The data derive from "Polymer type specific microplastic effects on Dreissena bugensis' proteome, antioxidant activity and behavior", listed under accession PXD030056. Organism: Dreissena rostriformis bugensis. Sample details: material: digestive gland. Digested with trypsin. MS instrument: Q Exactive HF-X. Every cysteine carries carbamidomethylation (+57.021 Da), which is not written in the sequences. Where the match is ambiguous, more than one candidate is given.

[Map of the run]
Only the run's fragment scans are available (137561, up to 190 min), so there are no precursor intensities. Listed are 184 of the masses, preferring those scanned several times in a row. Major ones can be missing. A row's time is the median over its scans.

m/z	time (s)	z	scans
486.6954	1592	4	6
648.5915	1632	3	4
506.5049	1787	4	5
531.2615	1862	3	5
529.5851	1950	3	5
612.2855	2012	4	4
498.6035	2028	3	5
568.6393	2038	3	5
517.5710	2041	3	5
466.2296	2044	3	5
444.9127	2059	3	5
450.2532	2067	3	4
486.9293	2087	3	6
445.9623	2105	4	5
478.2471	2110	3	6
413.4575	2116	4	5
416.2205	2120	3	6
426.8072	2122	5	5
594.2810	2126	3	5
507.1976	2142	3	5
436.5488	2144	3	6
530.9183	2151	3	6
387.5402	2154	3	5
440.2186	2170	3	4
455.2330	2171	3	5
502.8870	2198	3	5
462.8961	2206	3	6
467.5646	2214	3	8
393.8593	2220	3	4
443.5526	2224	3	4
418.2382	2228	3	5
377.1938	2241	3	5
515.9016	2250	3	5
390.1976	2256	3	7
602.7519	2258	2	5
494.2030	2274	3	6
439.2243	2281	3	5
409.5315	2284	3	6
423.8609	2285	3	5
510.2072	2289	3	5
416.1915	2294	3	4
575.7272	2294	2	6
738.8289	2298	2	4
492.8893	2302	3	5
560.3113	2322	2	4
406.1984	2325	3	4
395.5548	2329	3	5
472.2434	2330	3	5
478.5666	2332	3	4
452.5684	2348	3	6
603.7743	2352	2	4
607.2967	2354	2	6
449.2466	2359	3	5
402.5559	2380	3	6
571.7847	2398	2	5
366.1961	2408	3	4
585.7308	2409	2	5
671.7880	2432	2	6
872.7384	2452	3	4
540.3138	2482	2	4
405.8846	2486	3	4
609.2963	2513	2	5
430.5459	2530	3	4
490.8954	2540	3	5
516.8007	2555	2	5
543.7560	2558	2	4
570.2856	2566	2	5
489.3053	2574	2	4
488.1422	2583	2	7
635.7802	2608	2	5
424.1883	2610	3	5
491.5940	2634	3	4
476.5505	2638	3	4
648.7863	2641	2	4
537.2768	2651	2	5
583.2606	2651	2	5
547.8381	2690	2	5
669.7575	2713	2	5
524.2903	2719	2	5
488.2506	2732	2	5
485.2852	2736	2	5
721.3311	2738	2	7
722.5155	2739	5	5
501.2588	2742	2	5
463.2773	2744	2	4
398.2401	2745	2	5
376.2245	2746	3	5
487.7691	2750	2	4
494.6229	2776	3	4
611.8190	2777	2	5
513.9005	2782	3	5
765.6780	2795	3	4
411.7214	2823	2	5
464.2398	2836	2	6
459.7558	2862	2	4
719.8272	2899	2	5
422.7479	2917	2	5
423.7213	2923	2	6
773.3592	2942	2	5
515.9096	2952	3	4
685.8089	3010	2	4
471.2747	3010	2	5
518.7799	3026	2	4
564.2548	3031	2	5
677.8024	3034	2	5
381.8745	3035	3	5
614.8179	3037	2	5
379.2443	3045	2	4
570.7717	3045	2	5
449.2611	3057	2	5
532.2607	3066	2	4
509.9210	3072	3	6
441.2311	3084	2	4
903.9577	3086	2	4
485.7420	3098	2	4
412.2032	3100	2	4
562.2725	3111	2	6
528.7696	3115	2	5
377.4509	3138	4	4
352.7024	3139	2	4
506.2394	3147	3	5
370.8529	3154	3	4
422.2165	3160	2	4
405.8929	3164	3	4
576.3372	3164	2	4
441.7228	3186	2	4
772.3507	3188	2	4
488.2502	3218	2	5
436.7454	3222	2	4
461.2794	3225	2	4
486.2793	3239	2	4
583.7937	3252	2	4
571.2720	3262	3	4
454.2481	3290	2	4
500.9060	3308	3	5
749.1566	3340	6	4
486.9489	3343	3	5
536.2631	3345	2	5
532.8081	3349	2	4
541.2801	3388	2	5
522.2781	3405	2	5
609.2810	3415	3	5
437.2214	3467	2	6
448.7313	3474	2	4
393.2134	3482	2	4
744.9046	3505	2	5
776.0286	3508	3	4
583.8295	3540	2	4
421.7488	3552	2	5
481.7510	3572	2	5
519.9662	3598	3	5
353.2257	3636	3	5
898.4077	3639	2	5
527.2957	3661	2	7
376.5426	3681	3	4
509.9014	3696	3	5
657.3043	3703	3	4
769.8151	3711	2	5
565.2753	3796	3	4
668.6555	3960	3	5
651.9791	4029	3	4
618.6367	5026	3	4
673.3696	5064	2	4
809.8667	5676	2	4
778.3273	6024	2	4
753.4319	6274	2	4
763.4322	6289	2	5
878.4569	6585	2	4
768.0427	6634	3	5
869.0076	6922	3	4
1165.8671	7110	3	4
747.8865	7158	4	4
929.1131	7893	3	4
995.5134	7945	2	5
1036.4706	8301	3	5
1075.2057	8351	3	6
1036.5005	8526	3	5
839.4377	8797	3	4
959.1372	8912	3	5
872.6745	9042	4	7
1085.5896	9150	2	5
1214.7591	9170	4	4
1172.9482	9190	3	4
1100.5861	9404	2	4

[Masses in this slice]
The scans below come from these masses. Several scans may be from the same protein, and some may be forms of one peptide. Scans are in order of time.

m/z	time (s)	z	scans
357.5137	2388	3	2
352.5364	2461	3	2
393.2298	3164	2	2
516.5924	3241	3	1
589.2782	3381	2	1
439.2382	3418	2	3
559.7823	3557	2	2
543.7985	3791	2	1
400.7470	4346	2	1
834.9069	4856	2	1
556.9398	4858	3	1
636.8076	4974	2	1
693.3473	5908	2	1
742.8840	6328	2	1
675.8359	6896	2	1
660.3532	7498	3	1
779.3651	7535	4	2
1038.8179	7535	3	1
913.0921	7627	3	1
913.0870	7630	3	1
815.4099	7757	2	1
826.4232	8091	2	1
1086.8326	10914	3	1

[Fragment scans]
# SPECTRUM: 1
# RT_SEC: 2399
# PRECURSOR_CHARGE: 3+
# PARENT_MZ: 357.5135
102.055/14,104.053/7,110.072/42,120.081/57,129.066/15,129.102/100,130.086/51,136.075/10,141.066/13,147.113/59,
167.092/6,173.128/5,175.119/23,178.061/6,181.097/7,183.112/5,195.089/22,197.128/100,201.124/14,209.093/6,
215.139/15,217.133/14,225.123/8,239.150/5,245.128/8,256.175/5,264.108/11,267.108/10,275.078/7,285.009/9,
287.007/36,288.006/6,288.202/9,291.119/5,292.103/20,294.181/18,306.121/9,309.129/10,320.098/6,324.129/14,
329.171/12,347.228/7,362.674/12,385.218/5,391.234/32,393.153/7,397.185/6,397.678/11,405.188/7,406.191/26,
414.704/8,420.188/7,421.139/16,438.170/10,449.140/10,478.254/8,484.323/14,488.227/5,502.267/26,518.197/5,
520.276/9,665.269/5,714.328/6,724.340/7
Call: ELNGHEPFK
Match confidence: 0.98
Not ruled out: none
Ions assigned:
m/z 102.055: a(1)
m/z 110.072: immonium H
m/z 120.081: immonium F
m/z 129.102: y(1)-H2O
m/z 130.086: y(1)-NH3
m/z 147.113: y(1)
m/z 215.139: a(2)
m/z 225.123: b(2)-H2O
m/z 294.181: y(2)
m/z 306.121: internal GHE-H2O
m/z 309.129: internal NGH
m/z 324.129: internal GHE
m/z 329.171: y(5)++
m/z 391.234: y(3)
m/z 406.191: y(7)-NH3++
m/z 414.704: y(7)++
m/z 438.170: internal NGHE
m/z 502.267: y(4)-H2O
m/z 520.276: y(4)

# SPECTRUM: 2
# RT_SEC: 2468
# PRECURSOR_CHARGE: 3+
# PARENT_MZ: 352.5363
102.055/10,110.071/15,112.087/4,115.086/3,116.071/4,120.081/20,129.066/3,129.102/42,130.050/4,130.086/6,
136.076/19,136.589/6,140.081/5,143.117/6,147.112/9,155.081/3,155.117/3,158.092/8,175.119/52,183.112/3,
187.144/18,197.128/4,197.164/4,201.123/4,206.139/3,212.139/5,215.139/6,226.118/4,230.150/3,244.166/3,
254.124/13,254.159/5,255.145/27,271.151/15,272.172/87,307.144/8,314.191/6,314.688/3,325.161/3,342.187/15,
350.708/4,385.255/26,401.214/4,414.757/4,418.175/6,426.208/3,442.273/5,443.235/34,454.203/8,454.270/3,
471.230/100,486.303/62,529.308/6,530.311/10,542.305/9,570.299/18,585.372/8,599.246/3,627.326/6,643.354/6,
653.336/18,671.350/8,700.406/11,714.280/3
Call: NRAEVTLPR
Match confidence: 0.99
Not ruled out: none
Ions assigned:
m/z 102.055: immonium E
m/z 112.087: immonium R-NH3
m/z 136.589: y(2)++
m/z 158.092: y(1)-NH3
m/z 175.119: y(1)
m/z 183.112: internal VT-H2O
m/z 187.144: internal TL-CO
m/z 197.128: internal TL-H2O
m/z 201.123: internal VT
m/z 215.139: internal TL
m/z 254.124: b(2)-NH3
m/z 254.159: y(2)-H2O
m/z 255.145: y(2)-NH3
m/z 271.151: b(2)
m/z 272.172: y(2)
m/z 314.191: a(3)
m/z 325.161: b(3)-NH3
m/z 342.187: b(3)
m/z 385.255: y(3)
m/z 443.235: a(4)
m/z 454.203: b(4)-NH3
m/z 471.230: b(4)
m/z 486.303: y(4)
m/z 542.305: a(5)
m/z 570.299: b(5)
m/z 585.372: y(5)
m/z 643.354: a(6)
m/z 653.336: b(6)-H2O
m/z 671.350: b(6)

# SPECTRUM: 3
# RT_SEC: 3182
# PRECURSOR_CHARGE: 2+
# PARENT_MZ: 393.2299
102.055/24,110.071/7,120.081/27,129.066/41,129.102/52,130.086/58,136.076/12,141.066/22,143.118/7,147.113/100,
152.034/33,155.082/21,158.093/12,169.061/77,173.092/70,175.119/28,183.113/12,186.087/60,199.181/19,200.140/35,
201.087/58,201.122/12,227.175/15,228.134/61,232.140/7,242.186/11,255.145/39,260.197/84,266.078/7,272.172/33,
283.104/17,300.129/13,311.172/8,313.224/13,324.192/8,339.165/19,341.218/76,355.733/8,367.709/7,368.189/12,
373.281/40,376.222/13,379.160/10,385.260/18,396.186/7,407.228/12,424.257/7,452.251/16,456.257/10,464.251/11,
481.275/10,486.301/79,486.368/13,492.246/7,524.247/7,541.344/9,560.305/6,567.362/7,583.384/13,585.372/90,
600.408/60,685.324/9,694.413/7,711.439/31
Relative to scan 2, the neutral mass is about 270.14 Da lighter. Recurring here: scan 2's y(1), y(2), y(3), y(4) and y(5). Moved by the same mass: that scan's b(4) to 201.087 (b(2) here).
Call: AEVTLPR
Match confidence: 0.98
Not ruled out: none
Ions assigned:
m/z 102.055: immonium E
m/z 158.093: y(1)-NH3
m/z 173.092: a(2)
m/z 175.119: y(1)
m/z 201.087: b(2)
m/z 255.145: y(2)-NH3
m/z 272.172: y(2)
m/z 385.260: y(3)
m/z 486.301: y(4)
m/z 567.362: y(5)-H2O
m/z 585.372: y(5)

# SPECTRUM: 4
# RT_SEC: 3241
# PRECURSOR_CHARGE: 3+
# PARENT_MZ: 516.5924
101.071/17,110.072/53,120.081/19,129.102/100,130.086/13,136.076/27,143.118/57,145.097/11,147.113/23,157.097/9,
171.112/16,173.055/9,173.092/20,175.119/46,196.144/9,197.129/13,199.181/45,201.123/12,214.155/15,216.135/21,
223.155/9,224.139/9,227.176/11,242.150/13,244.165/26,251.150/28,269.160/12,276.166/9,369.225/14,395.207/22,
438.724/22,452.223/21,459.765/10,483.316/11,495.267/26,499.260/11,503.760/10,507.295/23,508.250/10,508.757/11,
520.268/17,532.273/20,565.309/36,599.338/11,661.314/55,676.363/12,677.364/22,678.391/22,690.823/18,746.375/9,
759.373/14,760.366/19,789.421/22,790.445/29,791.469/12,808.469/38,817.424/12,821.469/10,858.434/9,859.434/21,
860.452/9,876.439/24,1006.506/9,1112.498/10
Call: DGQAAVFGHDFQKK
Match confidence: 0.60
Not ruled out: another sequence or form [0.40]
Ions assigned:
m/z 101.071: immonium Q
m/z 110.072: immonium H
m/z 120.081: immonium F
m/z 129.102: y(1)-H2O
m/z 130.086: y(1)-NH3
m/z 147.113: y(1)
m/z 173.055: b(2)
m/z 503.760: y(8)++
m/z 859.434: y(7)
m/z 1006.506: y(8)

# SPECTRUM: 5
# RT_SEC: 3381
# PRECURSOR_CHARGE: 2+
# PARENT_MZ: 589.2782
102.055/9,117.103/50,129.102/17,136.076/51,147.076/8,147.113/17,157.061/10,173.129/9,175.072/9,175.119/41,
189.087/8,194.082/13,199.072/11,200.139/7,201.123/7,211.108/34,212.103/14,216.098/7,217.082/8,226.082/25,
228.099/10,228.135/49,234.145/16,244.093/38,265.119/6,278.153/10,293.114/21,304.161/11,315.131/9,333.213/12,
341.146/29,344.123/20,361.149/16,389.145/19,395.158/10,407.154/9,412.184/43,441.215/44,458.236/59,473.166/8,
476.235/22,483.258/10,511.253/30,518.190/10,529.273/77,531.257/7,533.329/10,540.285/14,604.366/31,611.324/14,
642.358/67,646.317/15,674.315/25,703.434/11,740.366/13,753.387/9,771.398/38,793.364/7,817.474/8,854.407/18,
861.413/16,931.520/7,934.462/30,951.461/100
Call: ENYEIAPADR
Match confidence: 0.99
Not ruled out: none
Ions assigned:
m/z 102.055: a(1)
m/z 136.076: immonium Y
m/z 175.119: y(1)
m/z 216.098: a(2)
m/z 226.082: b(2)-H2O
m/z 244.093: b(2)
m/z 265.119: internal YE-CO
m/z 293.114: internal YE
m/z 389.145: b(3)-H2O
m/z 407.154: b(3)
m/z 458.236: y(4)
m/z 518.190: b(4)-H2O
m/z 529.273: y(5)
m/z 642.358: y(6)
m/z 753.387: y(7)-H2O
m/z 771.398: y(7)
m/z 934.462: y(8)

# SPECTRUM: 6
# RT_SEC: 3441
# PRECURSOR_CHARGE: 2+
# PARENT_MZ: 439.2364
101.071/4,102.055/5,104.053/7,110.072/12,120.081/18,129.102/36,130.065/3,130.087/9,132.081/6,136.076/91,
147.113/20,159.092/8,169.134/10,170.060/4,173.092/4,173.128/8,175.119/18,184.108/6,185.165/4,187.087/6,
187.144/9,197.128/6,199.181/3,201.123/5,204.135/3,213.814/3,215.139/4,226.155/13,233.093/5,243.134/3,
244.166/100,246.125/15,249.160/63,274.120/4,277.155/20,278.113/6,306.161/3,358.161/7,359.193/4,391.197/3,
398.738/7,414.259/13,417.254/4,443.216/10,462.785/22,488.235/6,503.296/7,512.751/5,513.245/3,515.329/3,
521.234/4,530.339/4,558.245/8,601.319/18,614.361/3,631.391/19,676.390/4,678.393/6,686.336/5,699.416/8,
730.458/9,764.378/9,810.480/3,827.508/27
Call: LYLEDPK
Match confidence: 0.99
Not ruled out: none
Ions assigned:
m/z 102.055: immonium E
m/z 129.102: y(1)-H2O
m/z 130.087: y(1)-NH3
m/z 136.076: immonium Y
m/z 147.113: y(1)
m/z 215.139: internal LE-CO
m/z 226.155: y(2)-H2O
m/z 243.134: internal LE
m/z 244.166: y(2)
m/z 249.160: a(2)
m/z 277.155: b(2)
m/z 358.161: internal LED
m/z 359.193: y(3)
m/z 488.235: y(4)
m/z 601.319: y(5)
m/z 764.378: y(6)
Probable co-eluting peptide: IYNPPVTLNRK, charge 3, m/z 438.92; its peaks: b(3) 391.197, y(3) 417.254, y(4) 530.339, y(5) 631.391, y(6) 730.458, y(7) 827.508

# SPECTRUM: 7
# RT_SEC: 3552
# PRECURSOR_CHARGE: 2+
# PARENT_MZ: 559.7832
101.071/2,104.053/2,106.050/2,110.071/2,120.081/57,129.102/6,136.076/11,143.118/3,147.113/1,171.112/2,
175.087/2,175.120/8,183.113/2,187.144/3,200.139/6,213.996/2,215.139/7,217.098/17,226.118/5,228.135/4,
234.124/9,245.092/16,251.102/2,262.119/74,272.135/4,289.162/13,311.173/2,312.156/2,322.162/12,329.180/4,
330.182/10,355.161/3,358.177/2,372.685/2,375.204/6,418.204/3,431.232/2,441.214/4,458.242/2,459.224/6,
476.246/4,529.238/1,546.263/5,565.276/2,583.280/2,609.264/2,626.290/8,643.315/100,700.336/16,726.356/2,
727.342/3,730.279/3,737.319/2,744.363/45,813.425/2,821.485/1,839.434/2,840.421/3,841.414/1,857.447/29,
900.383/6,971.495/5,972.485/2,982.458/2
Call: FNITPQENR
Match confidence: 0.99
Not ruled out: none
Ions assigned:
m/z 101.071: immonium Q
m/z 120.081: immonium F
m/z 175.120: y(1)
m/z 187.144: internal IT-CO
m/z 200.139: internal NI-CO
m/z 215.139: internal IT
m/z 226.118: internal PQ
m/z 228.135: internal NI
m/z 234.124: a(2)
m/z 245.092: b(2)-NH3
m/z 262.119: b(2)
m/z 272.135: y(2)-NH3
m/z 289.162: y(2)
m/z 311.173: internal NIT-H2O
m/z 322.162: y(5)++
m/z 329.180: internal NIT
m/z 355.161: internal PQE
m/z 358.177: b(3)-NH3
m/z 372.685: y(6)++
m/z 375.204: b(3)
m/z 418.204: y(3)
m/z 458.242: b(4)-H2O
m/z 459.224: b(4)-NH3
m/z 476.246: b(4)
m/z 529.238: y(4)-NH3
m/z 546.263: y(4)
m/z 626.290: y(5)-NH3
m/z 643.315: y(5)
m/z 726.356: y(6)-H2O
m/z 727.342: y(6)-NH3
m/z 744.363: y(6)
m/z 839.434: y(7)-H2O
m/z 840.421: y(7)-NH3
m/z 857.447: y(7)
m/z 971.495: y(8)

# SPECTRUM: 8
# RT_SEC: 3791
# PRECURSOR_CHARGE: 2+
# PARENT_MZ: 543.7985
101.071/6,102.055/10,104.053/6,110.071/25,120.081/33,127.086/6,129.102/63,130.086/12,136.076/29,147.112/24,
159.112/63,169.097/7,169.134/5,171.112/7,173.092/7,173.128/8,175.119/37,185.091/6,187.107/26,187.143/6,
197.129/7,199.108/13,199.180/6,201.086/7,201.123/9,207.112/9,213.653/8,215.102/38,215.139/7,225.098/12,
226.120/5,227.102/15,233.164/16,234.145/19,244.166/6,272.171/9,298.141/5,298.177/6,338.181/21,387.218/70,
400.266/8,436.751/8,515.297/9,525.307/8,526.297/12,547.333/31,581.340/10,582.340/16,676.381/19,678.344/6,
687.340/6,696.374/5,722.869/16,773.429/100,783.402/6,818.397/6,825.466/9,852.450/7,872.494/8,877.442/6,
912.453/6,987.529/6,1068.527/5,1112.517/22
Call: VDVPEFKPR
Match confidence: 0.99
Not ruled out: none
Ions assigned:
m/z 102.055: immonium E
m/z 120.081: immonium F
m/z 175.119: y(1)
m/z 187.107: a(2)
m/z 215.102: b(2)
m/z 272.171: y(2)
m/z 387.218: y(6)++
m/z 400.266: y(3)
m/z 436.751: y(7)++
m/z 547.333: y(4)
m/z 676.381: y(5)
m/z 687.340: b(6)
m/z 773.429: y(6)
m/z 872.494: y(7)
m/z 987.529: y(8)

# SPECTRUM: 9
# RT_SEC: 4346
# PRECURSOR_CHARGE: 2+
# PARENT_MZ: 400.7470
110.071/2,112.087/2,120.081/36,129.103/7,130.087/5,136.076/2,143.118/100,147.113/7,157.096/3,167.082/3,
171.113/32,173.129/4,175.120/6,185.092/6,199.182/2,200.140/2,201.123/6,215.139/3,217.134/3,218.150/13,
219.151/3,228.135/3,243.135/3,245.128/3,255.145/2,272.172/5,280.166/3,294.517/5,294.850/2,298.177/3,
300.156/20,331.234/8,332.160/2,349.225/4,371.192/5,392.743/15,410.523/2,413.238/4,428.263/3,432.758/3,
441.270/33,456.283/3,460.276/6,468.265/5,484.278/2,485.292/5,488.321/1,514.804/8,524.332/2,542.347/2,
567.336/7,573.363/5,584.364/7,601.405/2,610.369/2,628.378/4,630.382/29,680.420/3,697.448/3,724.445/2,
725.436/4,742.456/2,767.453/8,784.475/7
Call: GLGLEIAK
Match confidence: 0.80
Not ruled out: GLGIEIAK [0.20]
Ions assigned (best match):
m/z 129.103: y(1)-H2O
m/z 130.087: y(1)-NH3
m/z 143.118: a(2)
m/z 147.113: y(1)
m/z 171.113: b(2)
m/z 200.140: a(3)
m/z 201.123: y(2)-NH3
m/z 215.139: internal LE-CO
m/z 218.150: y(2)
m/z 228.135: b(3)
m/z 243.135: internal LE
m/z 300.156: internal GLE
m/z 331.234: y(3)
m/z 413.238: internal LGLE
m/z 460.276: y(4)
m/z 573.363: y(5)
m/z 630.382: y(6)

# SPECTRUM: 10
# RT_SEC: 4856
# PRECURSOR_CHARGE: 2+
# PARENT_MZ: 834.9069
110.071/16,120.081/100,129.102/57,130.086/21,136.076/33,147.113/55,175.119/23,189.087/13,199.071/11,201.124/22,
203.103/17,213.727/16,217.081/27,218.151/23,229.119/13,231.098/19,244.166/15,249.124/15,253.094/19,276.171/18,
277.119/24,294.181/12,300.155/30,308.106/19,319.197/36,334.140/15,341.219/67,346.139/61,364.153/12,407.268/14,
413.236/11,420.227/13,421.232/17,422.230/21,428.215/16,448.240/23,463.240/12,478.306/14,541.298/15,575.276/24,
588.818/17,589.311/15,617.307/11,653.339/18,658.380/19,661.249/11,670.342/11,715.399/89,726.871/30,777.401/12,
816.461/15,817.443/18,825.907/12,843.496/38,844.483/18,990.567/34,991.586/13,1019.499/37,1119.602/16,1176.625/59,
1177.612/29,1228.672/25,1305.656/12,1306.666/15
Call: DTFEGEFKGPIETAK
Match confidence: 0.99
Not ruled out: none
Ions assigned:
m/z 120.081: immonium F
m/z 129.102: y(1)-H2O
m/z 130.086: y(1)-NH3
m/z 147.113: y(1)
m/z 189.087: a(2)
m/z 199.071: b(2)-H2O
m/z 201.124: y(2)-NH3
m/z 203.103: internal ET-CO
m/z 217.081: b(2)
m/z 218.151: y(2)
m/z 231.098: internal ET
m/z 249.124: internal TF
m/z 276.171: internal FK
m/z 277.119: internal FE
m/z 319.197: y(3)
m/z 334.140: internal FEG
m/z 346.139: b(3)-H2O
m/z 364.153: b(3)
m/z 448.240: y(4)
m/z 588.818: y(11)++
m/z 653.339: y(12)++
m/z 658.380: y(6)
m/z 661.249: b(6)-H2O
m/z 715.399: y(7)
m/z 726.871: y(13)++
m/z 777.401: y(14)++
m/z 825.907: precursor-H2O++
m/z 843.496: y(8)
m/z 990.567: y(9)
m/z 1119.602: y(10)
m/z 1176.625: y(11)
m/z 1305.656: y(12)
m/z 1306.666: y(12) isotope

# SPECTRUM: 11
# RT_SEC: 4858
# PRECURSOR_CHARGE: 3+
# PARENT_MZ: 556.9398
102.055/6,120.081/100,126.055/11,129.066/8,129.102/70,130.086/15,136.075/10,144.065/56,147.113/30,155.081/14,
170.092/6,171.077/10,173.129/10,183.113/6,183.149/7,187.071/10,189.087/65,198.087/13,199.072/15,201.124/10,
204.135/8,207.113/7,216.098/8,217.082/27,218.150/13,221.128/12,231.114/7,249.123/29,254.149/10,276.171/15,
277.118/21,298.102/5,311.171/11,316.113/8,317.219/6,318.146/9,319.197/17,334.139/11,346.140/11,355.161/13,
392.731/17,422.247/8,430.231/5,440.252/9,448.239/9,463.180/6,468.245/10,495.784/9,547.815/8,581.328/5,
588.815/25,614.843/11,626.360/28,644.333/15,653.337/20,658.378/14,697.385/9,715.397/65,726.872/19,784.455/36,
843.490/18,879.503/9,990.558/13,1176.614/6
Same neutral mass as scan 10, in a different charge state and at about the same time. Recurring here: that scan's y(6), y(7), y(8), y(9), y(11), y(11)++, y(12)++ and y(13)++.
Call: DTFEGEFKGPIETAK
Match confidence: 0.99
Not ruled out: none
Ions assigned:
m/z 102.055: immonium E
m/z 120.081: immonium F
m/z 129.102: y(1)-H2O
m/z 130.086: y(1)-NH3
m/z 147.113: y(1)
m/z 155.081: internal GP
m/z 187.071: internal EG
m/z 189.087: a(2)
m/z 199.072: b(2)-H2O
m/z 201.124: y(2)-NH3
m/z 217.082: b(2)
m/z 218.150: y(2)
m/z 221.128: internal TF-CO
m/z 231.114: internal TF-H2O
m/z 249.123: internal TF
m/z 276.171: internal FK
m/z 277.118: internal FE
m/z 298.102: internal EGE-H2O
m/z 316.113: internal EGE
m/z 319.197: y(3)
m/z 334.139: internal FEG
m/z 346.140: b(3)-H2O
m/z 422.247: y(8)++
m/z 430.231: y(4)-H2O
m/z 448.239: y(4)
m/z 463.180: internal FEGE
m/z 495.784: y(9)++
m/z 588.815: y(11)++
m/z 644.333: y(12)-H2O++
m/z 653.337: y(12)++
m/z 658.378: y(6)
m/z 697.385: y(7)-H2O
m/z 715.397: y(7)
m/z 726.872: y(13)++
m/z 843.490: y(8)
m/z 990.558: y(9)
m/z 1176.614: y(11)

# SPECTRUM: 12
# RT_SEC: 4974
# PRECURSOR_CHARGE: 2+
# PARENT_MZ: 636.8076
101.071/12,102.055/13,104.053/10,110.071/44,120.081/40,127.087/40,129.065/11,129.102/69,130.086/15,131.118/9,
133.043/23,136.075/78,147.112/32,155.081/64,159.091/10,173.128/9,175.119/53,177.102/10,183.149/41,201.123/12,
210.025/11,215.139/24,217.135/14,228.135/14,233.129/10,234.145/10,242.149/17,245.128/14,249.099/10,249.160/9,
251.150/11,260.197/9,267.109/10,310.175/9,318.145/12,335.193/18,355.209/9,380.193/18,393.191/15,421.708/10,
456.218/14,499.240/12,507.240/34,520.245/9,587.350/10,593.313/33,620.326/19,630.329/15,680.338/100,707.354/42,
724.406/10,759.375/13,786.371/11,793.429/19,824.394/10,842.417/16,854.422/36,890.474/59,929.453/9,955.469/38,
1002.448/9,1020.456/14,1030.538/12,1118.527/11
Call: GPYTFSIGDTSK
Match confidence: 0.99
Not ruled out: none
Ions assigned:
m/z 120.081: immonium F
m/z 127.087: a(2)
m/z 129.102: y(1)-H2O
m/z 130.086: y(1)-NH3
m/z 136.075: immonium Y
m/z 147.112: y(1)
m/z 155.081: b(2)
m/z 234.145: y(2)
m/z 318.145: b(3)
m/z 335.193: y(3)
m/z 507.240: y(5)
m/z 620.326: y(6)
m/z 707.354: y(7)
m/z 854.422: y(8)
m/z 955.469: y(9)
m/z 1118.527: y(10)

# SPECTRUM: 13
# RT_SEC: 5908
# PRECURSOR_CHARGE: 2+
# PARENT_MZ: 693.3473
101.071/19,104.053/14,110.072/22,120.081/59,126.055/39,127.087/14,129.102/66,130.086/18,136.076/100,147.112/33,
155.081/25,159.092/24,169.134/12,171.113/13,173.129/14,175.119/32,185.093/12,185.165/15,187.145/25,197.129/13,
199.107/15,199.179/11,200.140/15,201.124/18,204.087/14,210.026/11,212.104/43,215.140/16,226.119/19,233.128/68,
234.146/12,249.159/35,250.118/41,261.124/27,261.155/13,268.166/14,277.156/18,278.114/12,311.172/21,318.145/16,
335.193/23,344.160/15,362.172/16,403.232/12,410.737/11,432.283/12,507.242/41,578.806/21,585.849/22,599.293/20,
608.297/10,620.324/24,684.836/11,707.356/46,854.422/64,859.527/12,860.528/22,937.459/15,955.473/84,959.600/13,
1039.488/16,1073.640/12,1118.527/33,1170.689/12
Compared with scan 12, the neutral mass is about 113.08 Da heavier. Shared peaks include scan 12's y(2), y(3), y(5), y(6), y(7), y(8), y(9) and y(10). Moved by the same mass: that scan's b(2) to 268.166 (b(3) here).
Call: LGPYTFSIGDTSK
Match confidence: 0.99
Not ruled out: none
Ions assigned:
m/z 120.081: immonium F
m/z 129.102: y(1)-H2O
m/z 130.086: y(1)-NH3
m/z 136.076: immonium Y
m/z 147.112: y(1)
m/z 171.113: b(2)
m/z 234.146: y(2)
m/z 268.166: b(3)
m/z 318.145: internal GPY
m/z 335.193: y(3)
m/z 344.160: internal PYT-H2O
m/z 362.172: internal PYT
m/z 507.242: y(5)
m/z 599.293: y(11)-H2O++
m/z 608.297: y(11)++
m/z 620.324: y(6)
m/z 684.836: precursor-NH3++
m/z 707.356: y(7)
m/z 854.422: y(8)
m/z 937.459: y(9)-H2O
m/z 955.473: y(9)
m/z 1118.527: y(10)

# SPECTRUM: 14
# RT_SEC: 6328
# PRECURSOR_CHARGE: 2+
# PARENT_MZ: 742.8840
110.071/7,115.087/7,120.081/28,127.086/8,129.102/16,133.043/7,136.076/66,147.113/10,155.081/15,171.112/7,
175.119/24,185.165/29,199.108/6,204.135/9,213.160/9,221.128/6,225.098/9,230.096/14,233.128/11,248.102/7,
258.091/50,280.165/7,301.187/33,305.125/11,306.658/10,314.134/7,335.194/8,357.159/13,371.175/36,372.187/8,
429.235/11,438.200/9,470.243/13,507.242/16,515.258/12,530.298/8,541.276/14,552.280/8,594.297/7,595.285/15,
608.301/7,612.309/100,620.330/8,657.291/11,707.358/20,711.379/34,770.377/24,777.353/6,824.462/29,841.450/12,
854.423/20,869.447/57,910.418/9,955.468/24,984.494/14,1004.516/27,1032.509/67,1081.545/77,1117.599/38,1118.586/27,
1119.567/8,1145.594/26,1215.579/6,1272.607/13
Compared with scan 13, the neutral mass is about 99.07 Da heavier. The peaks in common include scan 13's y(1), y(3), y(5), y(6), y(7), y(8), y(9) and y(11)++.
Call: VLGPYTFSIGDTSK
Match confidence: 0.99
Not ruled out: none
Ions assigned:
m/z 120.081: immonium F
m/z 129.102: y(1)-H2O
m/z 136.076: immonium Y
m/z 147.113: y(1)
m/z 185.165: a(2)
m/z 213.160: b(2)
m/z 335.194: y(3)
m/z 507.242: y(5)
m/z 530.298: b(5)
m/z 608.301: y(11)++
m/z 620.330: y(6)
m/z 707.358: y(7)
m/z 854.423: y(8)
m/z 955.468: y(9)
m/z 1215.579: y(11)
m/z 1272.607: y(12)

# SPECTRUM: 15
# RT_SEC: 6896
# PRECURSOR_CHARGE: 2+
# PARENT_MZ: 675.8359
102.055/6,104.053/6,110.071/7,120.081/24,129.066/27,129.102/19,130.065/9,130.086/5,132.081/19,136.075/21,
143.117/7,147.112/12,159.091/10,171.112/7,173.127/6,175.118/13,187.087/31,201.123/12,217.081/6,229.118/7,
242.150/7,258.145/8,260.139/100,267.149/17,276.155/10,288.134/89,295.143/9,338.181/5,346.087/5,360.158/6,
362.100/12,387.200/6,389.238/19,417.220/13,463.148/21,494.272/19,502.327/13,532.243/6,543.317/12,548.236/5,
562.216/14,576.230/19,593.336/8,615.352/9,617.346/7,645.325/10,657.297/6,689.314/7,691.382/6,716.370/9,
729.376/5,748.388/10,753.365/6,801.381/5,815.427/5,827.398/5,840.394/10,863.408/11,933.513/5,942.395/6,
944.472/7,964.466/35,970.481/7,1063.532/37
Call: TWVTDMDIIEK
Match confidence: 0.99
Not ruled out: none
Ions assigned:
m/z 102.055: immonium E
m/z 104.053: immonium M
m/z 129.102: y(1)-H2O
m/z 130.086: y(1)-NH3
m/z 147.112: y(1)
m/z 159.091: immonium W
m/z 173.127: internal VT-CO
m/z 201.123: internal VT
m/z 217.081: internal TD
m/z 229.118: internal DI
m/z 258.145: y(2)-H2O
m/z 260.139: a(2)
m/z 276.155: y(2)
m/z 288.134: b(2)
m/z 360.158: internal MDI
m/z 362.100: internal DMD
m/z 387.200: b(3)
m/z 389.238: y(3)
m/z 463.148: internal TDMD
m/z 502.327: y(4)
m/z 617.346: y(5)
m/z 748.388: y(6)
m/z 863.408: y(7)
m/z 964.466: y(8)
m/z 1063.532: y(9)

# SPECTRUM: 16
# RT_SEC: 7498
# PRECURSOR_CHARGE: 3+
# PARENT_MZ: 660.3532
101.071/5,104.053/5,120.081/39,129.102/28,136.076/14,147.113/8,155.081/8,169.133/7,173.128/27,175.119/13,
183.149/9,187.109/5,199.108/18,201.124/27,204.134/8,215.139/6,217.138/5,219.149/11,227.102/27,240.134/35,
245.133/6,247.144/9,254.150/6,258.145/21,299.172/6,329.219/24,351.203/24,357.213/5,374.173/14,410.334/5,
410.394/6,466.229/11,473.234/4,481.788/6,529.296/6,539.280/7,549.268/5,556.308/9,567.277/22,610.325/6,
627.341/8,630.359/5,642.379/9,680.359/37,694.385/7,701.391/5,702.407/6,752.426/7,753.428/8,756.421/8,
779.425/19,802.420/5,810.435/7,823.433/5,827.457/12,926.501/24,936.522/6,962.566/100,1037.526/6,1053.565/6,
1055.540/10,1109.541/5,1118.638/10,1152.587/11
Call: SIKEALNAPEFVLTDFGK
Match confidence: 0.99
Not ruled out: none
Ions assigned:
m/z 120.081: immonium F
m/z 129.102: y(1)-H2O
m/z 147.113: y(1)
m/z 173.128: a(2)
m/z 187.109: y(2)-NH3
m/z 199.108: internal PE-CO
m/z 201.124: b(2)
m/z 204.134: y(2)
m/z 215.139: internal LT
m/z 219.149: internal FV-CO
m/z 227.102: internal PE
m/z 240.134: internal KE-H2O
m/z 247.144: internal FV
m/z 258.145: internal KE
m/z 299.172: internal ALN
m/z 329.219: b(3)
m/z 351.203: y(3)
m/z 374.173: internal PEF
m/z 466.229: y(4)
m/z 529.296: b(5)
m/z 549.268: y(5)-H2O
m/z 567.277: y(5)
m/z 642.379: b(6)
m/z 680.359: y(6)
m/z 756.421: b(7)
m/z 779.425: y(7)
m/z 810.435: b(8)-NH3
m/z 827.457: b(8)
m/z 926.501: y(8)
m/z 1037.526: y(9)-H2O
m/z 1053.565: b(10)
m/z 1055.540: y(9)
m/z 1152.587: y(10)

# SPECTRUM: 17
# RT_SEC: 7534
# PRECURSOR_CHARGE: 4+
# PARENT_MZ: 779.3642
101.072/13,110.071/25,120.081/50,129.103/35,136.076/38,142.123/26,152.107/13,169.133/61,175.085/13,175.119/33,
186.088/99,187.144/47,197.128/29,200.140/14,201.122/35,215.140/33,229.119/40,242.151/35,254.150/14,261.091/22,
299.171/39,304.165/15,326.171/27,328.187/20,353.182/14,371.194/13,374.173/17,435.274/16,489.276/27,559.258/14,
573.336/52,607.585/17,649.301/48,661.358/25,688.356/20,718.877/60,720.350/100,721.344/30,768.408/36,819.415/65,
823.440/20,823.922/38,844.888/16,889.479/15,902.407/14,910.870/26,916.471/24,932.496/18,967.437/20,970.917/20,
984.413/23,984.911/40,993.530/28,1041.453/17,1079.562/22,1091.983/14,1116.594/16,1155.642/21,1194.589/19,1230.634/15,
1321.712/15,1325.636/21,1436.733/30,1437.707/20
Call: LTPVEFEKDDDTNFHMDFIVACSNLR isolated at M+1
Match confidence: 0.85
Not ruled out: LTPVEFEKDDDTN(+0.98)FHMDFIVACSNLR [0.05]
Ions assigned (best match):
m/z 110.071: immonium H
m/z 120.081: immonium F
m/z 175.119: y(1)
m/z 187.144: a(2)
m/z 197.128: b(2)-H2O
m/z 215.140: b(2)
m/z 326.171: internal PVE
m/z 489.276: y(4)
m/z 649.301: y(5)
m/z 720.350: y(6)
m/z 819.415: y(7)
m/z 932.496: y(8)
m/z 1079.562: y(9)
m/z 1194.589: y(10)
m/z 1325.636: y(11)

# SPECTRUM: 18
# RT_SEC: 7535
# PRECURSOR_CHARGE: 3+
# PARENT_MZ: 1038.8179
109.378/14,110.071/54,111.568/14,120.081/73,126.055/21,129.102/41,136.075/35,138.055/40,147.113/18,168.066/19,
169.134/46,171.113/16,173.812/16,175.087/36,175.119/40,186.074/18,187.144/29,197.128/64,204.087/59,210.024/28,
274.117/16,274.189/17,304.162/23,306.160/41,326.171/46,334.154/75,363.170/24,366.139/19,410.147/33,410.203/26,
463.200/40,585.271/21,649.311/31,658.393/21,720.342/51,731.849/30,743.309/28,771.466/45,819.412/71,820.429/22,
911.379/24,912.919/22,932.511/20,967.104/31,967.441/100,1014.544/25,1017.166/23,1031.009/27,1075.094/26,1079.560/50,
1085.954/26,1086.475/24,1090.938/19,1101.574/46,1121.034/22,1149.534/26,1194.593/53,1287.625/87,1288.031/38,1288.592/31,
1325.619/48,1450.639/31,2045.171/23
Call: LTPVEFEKDDDTNFHMDFIVACSNLR isolated at M+1
Match confidence: 0.85
Not ruled out: another sequence or form [0.15]
Ions assigned:
m/z 110.071: immonium H
m/z 120.081: immonium F
m/z 175.119: y(1)
m/z 187.144: a(2)
m/z 197.128: b(2)-H2O
m/z 326.171: internal PVE
m/z 410.203: y(7)++
m/z 649.311: y(5)
m/z 720.342: y(6)
m/z 731.849: y(12)++
m/z 819.412: y(7)
m/z 912.919: y(15)++
m/z 932.511: y(8)
m/z 967.104: y(24)+++
m/z 967.441: y(24)+++ isotope
m/z 1079.560: y(9)
m/z 1149.534: y(19)++
m/z 1194.593: y(10)
m/z 1325.619: y(11)

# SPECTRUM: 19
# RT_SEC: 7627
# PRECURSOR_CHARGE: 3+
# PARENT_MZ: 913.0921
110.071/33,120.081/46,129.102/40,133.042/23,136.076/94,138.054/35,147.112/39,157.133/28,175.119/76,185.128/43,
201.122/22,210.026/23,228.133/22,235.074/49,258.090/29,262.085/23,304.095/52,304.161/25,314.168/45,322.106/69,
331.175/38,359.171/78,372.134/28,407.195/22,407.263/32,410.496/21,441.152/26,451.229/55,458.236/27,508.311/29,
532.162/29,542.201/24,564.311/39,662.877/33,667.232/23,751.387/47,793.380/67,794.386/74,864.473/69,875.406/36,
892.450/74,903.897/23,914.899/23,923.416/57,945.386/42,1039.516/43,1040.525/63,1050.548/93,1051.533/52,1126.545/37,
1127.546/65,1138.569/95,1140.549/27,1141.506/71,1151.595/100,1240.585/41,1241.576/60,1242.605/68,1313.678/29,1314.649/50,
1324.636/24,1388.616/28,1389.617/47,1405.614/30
Call: LAELNSYTPCNCYTGELNETFLK
Match confidence: 0.99
Not ruled out: none
Ions assigned:
m/z 120.081: immonium F
m/z 129.102: y(1)-H2O
m/z 133.042: immonium C(cam)
m/z 136.076: immonium Y
m/z 147.112: y(1)
m/z 157.133: a(2)
m/z 185.128: b(2)
m/z 314.168: b(3)
m/z 372.134: internal PCN
m/z 407.263: y(3)
m/z 508.311: y(4)
m/z 532.162: internal PCNC
m/z 751.387: y(6)
m/z 864.473: y(7)
m/z 875.406: b(8)-NH3
m/z 892.450: b(8)
m/z 914.899: y(15)-NH3++
m/z 923.416: y(15)++
m/z 1050.548: y(9)
m/z 1151.595: y(10)
m/z 1314.649: y(11)
m/z 1405.614: b(12)-H2O

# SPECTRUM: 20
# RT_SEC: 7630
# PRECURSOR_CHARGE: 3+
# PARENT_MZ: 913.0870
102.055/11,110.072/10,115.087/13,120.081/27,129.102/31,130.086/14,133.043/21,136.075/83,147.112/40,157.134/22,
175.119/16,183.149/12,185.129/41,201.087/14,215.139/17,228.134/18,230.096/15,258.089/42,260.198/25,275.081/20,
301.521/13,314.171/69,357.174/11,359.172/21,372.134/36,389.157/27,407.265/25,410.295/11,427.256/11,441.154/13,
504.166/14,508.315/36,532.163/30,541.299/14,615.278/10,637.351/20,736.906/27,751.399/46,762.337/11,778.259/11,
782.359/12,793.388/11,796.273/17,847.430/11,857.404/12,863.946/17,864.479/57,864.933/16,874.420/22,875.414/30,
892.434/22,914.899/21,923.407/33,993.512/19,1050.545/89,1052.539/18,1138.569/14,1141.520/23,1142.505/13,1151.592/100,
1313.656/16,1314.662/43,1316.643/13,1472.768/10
The same precursor as scan 19 and at about the same time. Recurring here: scan 19's y(3), y(4), y(6), y(7), y(9), y(10), y(11) and y(15)++.
Call: LAELNSYTPCNCYTGELNETFLK
Match confidence: 0.99
Not ruled out: none
Ions assigned:
m/z 102.055: immonium E
m/z 120.081: immonium F
m/z 129.102: y(1)-H2O
m/z 130.086: y(1)-NH3
m/z 133.043: immonium C(cam)
m/z 136.075: immonium Y
m/z 147.112: y(1)
m/z 157.134: a(2)
m/z 185.129: b(2)
m/z 201.087: internal AE
m/z 228.134: internal LN
m/z 230.096: internal PC-CO
m/z 258.089: internal PC
m/z 260.198: y(2)
m/z 275.081: internal CN
m/z 314.171: b(3)
m/z 357.174: internal ELN
m/z 372.134: internal PCN
m/z 407.265: y(3)
m/z 427.256: b(4)
m/z 508.315: y(4)
m/z 532.163: internal PCNC
m/z 541.299: b(5)
m/z 637.351: y(5)
m/z 751.399: y(6)
m/z 796.273: internal PCNCYT
m/z 864.479: y(7)
m/z 874.420: b(8)-H2O
m/z 875.414: b(8)-NH3
m/z 892.434: b(8)
m/z 914.899: y(15)-NH3++
m/z 923.407: y(15)++
m/z 993.512: y(8)
m/z 1050.545: y(9)
m/z 1151.592: y(10)
m/z 1314.662: y(11)

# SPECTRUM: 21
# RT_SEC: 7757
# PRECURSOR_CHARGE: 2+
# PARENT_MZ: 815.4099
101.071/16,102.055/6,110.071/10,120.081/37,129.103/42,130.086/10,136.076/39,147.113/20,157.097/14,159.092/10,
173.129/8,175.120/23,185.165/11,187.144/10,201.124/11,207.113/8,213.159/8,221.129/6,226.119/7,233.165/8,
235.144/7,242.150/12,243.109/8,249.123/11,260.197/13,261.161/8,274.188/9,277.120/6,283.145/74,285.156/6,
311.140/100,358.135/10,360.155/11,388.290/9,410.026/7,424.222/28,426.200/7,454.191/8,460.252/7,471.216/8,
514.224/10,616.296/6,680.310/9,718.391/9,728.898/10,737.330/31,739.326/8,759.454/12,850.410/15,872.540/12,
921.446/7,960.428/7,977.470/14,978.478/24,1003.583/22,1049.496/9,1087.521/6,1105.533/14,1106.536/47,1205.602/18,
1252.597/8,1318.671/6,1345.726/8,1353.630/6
Call: YFLVGAGAIGCEMLK isolated at M+1
Match confidence: 0.99
Not ruled out: none
Ions assigned:
m/z 102.055: immonium E
m/z 120.081: immonium F
m/z 129.103: y(1)-H2O
m/z 130.086: y(1)-NH3
m/z 136.076: immonium Y
m/z 147.113: y(1)
m/z 157.097: internal VG
m/z 185.165: internal LV-CO
m/z 213.159: internal LV
m/z 233.165: internal FL-CO
m/z 242.150: internal GAI
m/z 260.197: y(2)
m/z 261.161: internal FL
m/z 283.145: a(2)
m/z 285.156: internal VGAG
m/z 311.140: b(2)
m/z 424.222: b(3)
m/z 680.310: y(5)
m/z 737.330: y(6)
m/z 850.410: y(7)
m/z 921.446: y(8)
m/z 978.478: y(9)
m/z 1049.496: y(10)
m/z 1106.536: y(11)
m/z 1205.602: y(12)
m/z 1318.671: y(13)

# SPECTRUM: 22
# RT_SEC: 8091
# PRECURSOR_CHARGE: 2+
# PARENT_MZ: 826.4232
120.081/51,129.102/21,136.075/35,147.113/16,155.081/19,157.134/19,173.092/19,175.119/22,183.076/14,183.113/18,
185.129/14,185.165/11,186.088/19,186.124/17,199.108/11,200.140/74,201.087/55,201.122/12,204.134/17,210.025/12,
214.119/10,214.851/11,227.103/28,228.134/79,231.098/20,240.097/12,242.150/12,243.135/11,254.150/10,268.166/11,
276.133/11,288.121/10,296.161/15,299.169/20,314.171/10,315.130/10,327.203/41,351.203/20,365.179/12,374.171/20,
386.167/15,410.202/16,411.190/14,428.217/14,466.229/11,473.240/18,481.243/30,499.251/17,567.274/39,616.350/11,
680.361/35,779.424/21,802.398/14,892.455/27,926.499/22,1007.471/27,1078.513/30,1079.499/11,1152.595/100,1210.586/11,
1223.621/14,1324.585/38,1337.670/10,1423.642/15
Call: EALNAPEFVLTDFGK isolated at M+1
Match confidence: 0.99
Not ruled out: none
Ions assigned:
m/z 120.081: immonium F
m/z 129.102: y(1)-H2O
m/z 147.113: y(1)
m/z 173.092: a(2)
m/z 183.076: b(2)-H2O
m/z 186.124: y(2)-H2O
m/z 201.087: b(2)
m/z 204.134: y(2)
m/z 296.161: b(3)-H2O
m/z 299.169: internal ALN
m/z 314.171: b(3)
m/z 351.203: y(3)
m/z 374.171: internal PEF
m/z 410.202: b(4)-H2O
m/z 411.190: b(4)-NH3
m/z 428.217: b(4)
m/z 466.229: y(4)
m/z 473.240: internal PEFV
m/z 481.243: b(5)-H2O
m/z 499.251: b(5)
m/z 567.274: y(5)
m/z 680.361: y(6)
m/z 779.424: y(7)
m/z 926.499: y(8)
m/z 1152.595: y(10)
m/z 1223.621: y(11)
m/z 1337.670: y(12)

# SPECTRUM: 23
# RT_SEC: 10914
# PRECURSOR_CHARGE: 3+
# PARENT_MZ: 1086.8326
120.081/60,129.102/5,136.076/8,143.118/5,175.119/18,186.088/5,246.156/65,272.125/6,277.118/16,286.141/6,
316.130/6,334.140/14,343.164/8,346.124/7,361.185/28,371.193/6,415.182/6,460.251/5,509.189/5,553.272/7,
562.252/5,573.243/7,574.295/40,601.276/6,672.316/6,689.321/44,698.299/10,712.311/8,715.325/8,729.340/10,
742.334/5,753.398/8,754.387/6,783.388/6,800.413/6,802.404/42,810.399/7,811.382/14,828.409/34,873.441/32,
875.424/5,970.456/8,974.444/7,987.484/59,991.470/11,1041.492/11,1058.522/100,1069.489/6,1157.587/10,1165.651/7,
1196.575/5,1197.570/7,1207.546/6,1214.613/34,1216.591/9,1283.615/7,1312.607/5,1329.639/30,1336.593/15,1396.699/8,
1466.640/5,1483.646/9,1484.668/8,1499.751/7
Call: VGVDTENIYTDEFFEGLDGVANALDNVDAR
Match confidence: 0.90
Not ruled out: none
Ions assigned:
m/z 120.081: immonium F
m/z 129.102: a(2)
m/z 136.076: immonium Y
m/z 175.119: y(1)
m/z 186.088: internal AN
m/z 246.156: y(2)
m/z 272.125: internal GVD
m/z 277.118: internal EF
m/z 286.141: internal GLD
m/z 316.130: internal FEG-H2O
m/z 334.140: internal FEG
m/z 343.164: internal LDN
m/z 346.124: internal DTE
m/z 361.185: y(3)
m/z 371.193: b(4)
m/z 415.182: internal EGLD
m/z 460.251: y(4)
m/z 509.189: internal YTDE
m/z 574.295: y(5)
m/z 689.321: y(6)
m/z 698.299: b(7)-NH3
m/z 715.325: b(7)
m/z 800.413: a(8)
m/z 802.404: y(7)
m/z 810.399: b(8)-H2O
m/z 811.382: b(8)-NH3
m/z 828.409: b(8)
m/z 873.441: y(8)
m/z 970.456: y(9)-NH3
m/z 974.444: b(9)-NH3
m/z 987.484: y(9)
m/z 991.470: b(9)
m/z 1041.492: y(10)-NH3
m/z 1058.522: y(10)
m/z 1157.587: y(11)
m/z 1207.546: b(11)
m/z 1214.613: y(12)
m/z 1312.607: y(13)-NH3
m/z 1329.639: y(13)
m/z 1336.593: b(12)
m/z 1466.640: b(13)-NH3
m/z 1483.646: b(13)
m/z 1499.751: y(15)

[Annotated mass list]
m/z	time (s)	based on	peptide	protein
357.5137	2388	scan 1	ELNGHEPFK	E1 ubiquitin-activating enzyme (A0A9D4JP70)
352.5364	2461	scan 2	NRAEVTLPR	E1 ubiquitin-activating enzyme (A0A9D4JP70)
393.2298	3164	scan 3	AEVTLPR	E1 ubiquitin-activating enzyme (A0A9D4JP70)
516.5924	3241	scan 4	DGQAAVFGHDFQKK (uncertain)	E1 ubiquitin-activating enzyme (A0A9D4JP70), if the peptide is right
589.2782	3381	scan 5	ENYEIAPADR	E1 ubiquitin-activating enzyme (A0A9D4JP70)
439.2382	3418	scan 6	LYLEDPK	E1 ubiquitin-activating enzyme (A0A9D4JP70)
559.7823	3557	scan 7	FNITPQENR	E1 ubiquitin-activating enzyme (A0A9D4JP70)
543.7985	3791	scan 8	VDVPEFKPR	E1 ubiquitin-activating enzyme (A0A9D4JP70)
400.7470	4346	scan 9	GLGLEIAK (I or L uncertain)	E1 ubiquitin-activating enzyme (A0A9D4JP70)
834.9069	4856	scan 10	DTFEGEFKGPIETAK	E1 ubiquitin-activating enzyme (A0A9D4JP70)
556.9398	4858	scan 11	DTFEGEFKGPIETAK	E1 ubiquitin-activating enzyme (A0A9D4JP70)
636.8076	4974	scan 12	GPYTFSIGDTSK	E1 ubiquitin-activating enzyme (A0A9D4JP70)
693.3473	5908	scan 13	LGPYTFSIGDTSK	E1 ubiquitin-activating enzyme (A0A9D4JP70)
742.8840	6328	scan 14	VLGPYTFSIGDTSK	E1 ubiquitin-activating enzyme (A0A9D4JP70)
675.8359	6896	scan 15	TWVTDMDIIEK	E1 ubiquitin-activating enzyme (A0A9D4JP70)
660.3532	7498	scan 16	SIKEALNAPEFVLTDFGK	E1 ubiquitin-activating enzyme (A0A9D4JP70)
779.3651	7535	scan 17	LTPVEFEKDDDTNFHMDFIVACSNLR isolated at M+1	E1 ubiquitin-activating enzyme (A0A9D4JP70)
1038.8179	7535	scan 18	LTPVEFEKDDDTNFHMDFIVACSNLR isolated at M+1	E1 ubiquitin-activating enzyme (A0A9D4JP70)
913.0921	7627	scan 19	LAELNSYTPCNCYTGELNETFLK	E1 ubiquitin-activating enzyme (A0A9D4JP70)
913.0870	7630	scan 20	LAELNSYTPCNCYTGELNETFLK	E1 ubiquitin-activating enzyme (A0A9D4JP70)
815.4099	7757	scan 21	YFLVGAGAIGCEMLK isolated at M+1	E1 ubiquitin-activating enzyme (A0A9D4JP70)
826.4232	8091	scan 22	EALNAPEFVLTDFGK isolated at M+1	E1 ubiquitin-activating enzyme (A0A9D4JP70)
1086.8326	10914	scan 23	VGVDTENIYTDEFFEGLDGVANALDNVDAR	E1 ubiquitin-activating enzyme (A0A9D4JP70)

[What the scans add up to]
- Scans 1, 2, 3, 5, 6, 7, 8, 9, 10, 11, 12, 13, 14, 15, 16, 17, 18, 19, 20, 21, 22 and 23: 19 peptides of E1 ubiquitin-activating enzyme (DPMN_121144, A0A9D4JP70, Dreissena polymorpha). These scans cover residues 75-82, 119-150, 251-259, 262-275, 298-315, 463-477, 492-502, 535-573, 642-663, 786-794, 839-864 and 866-875 of its 1047 residues. Scan 4 may belong here too.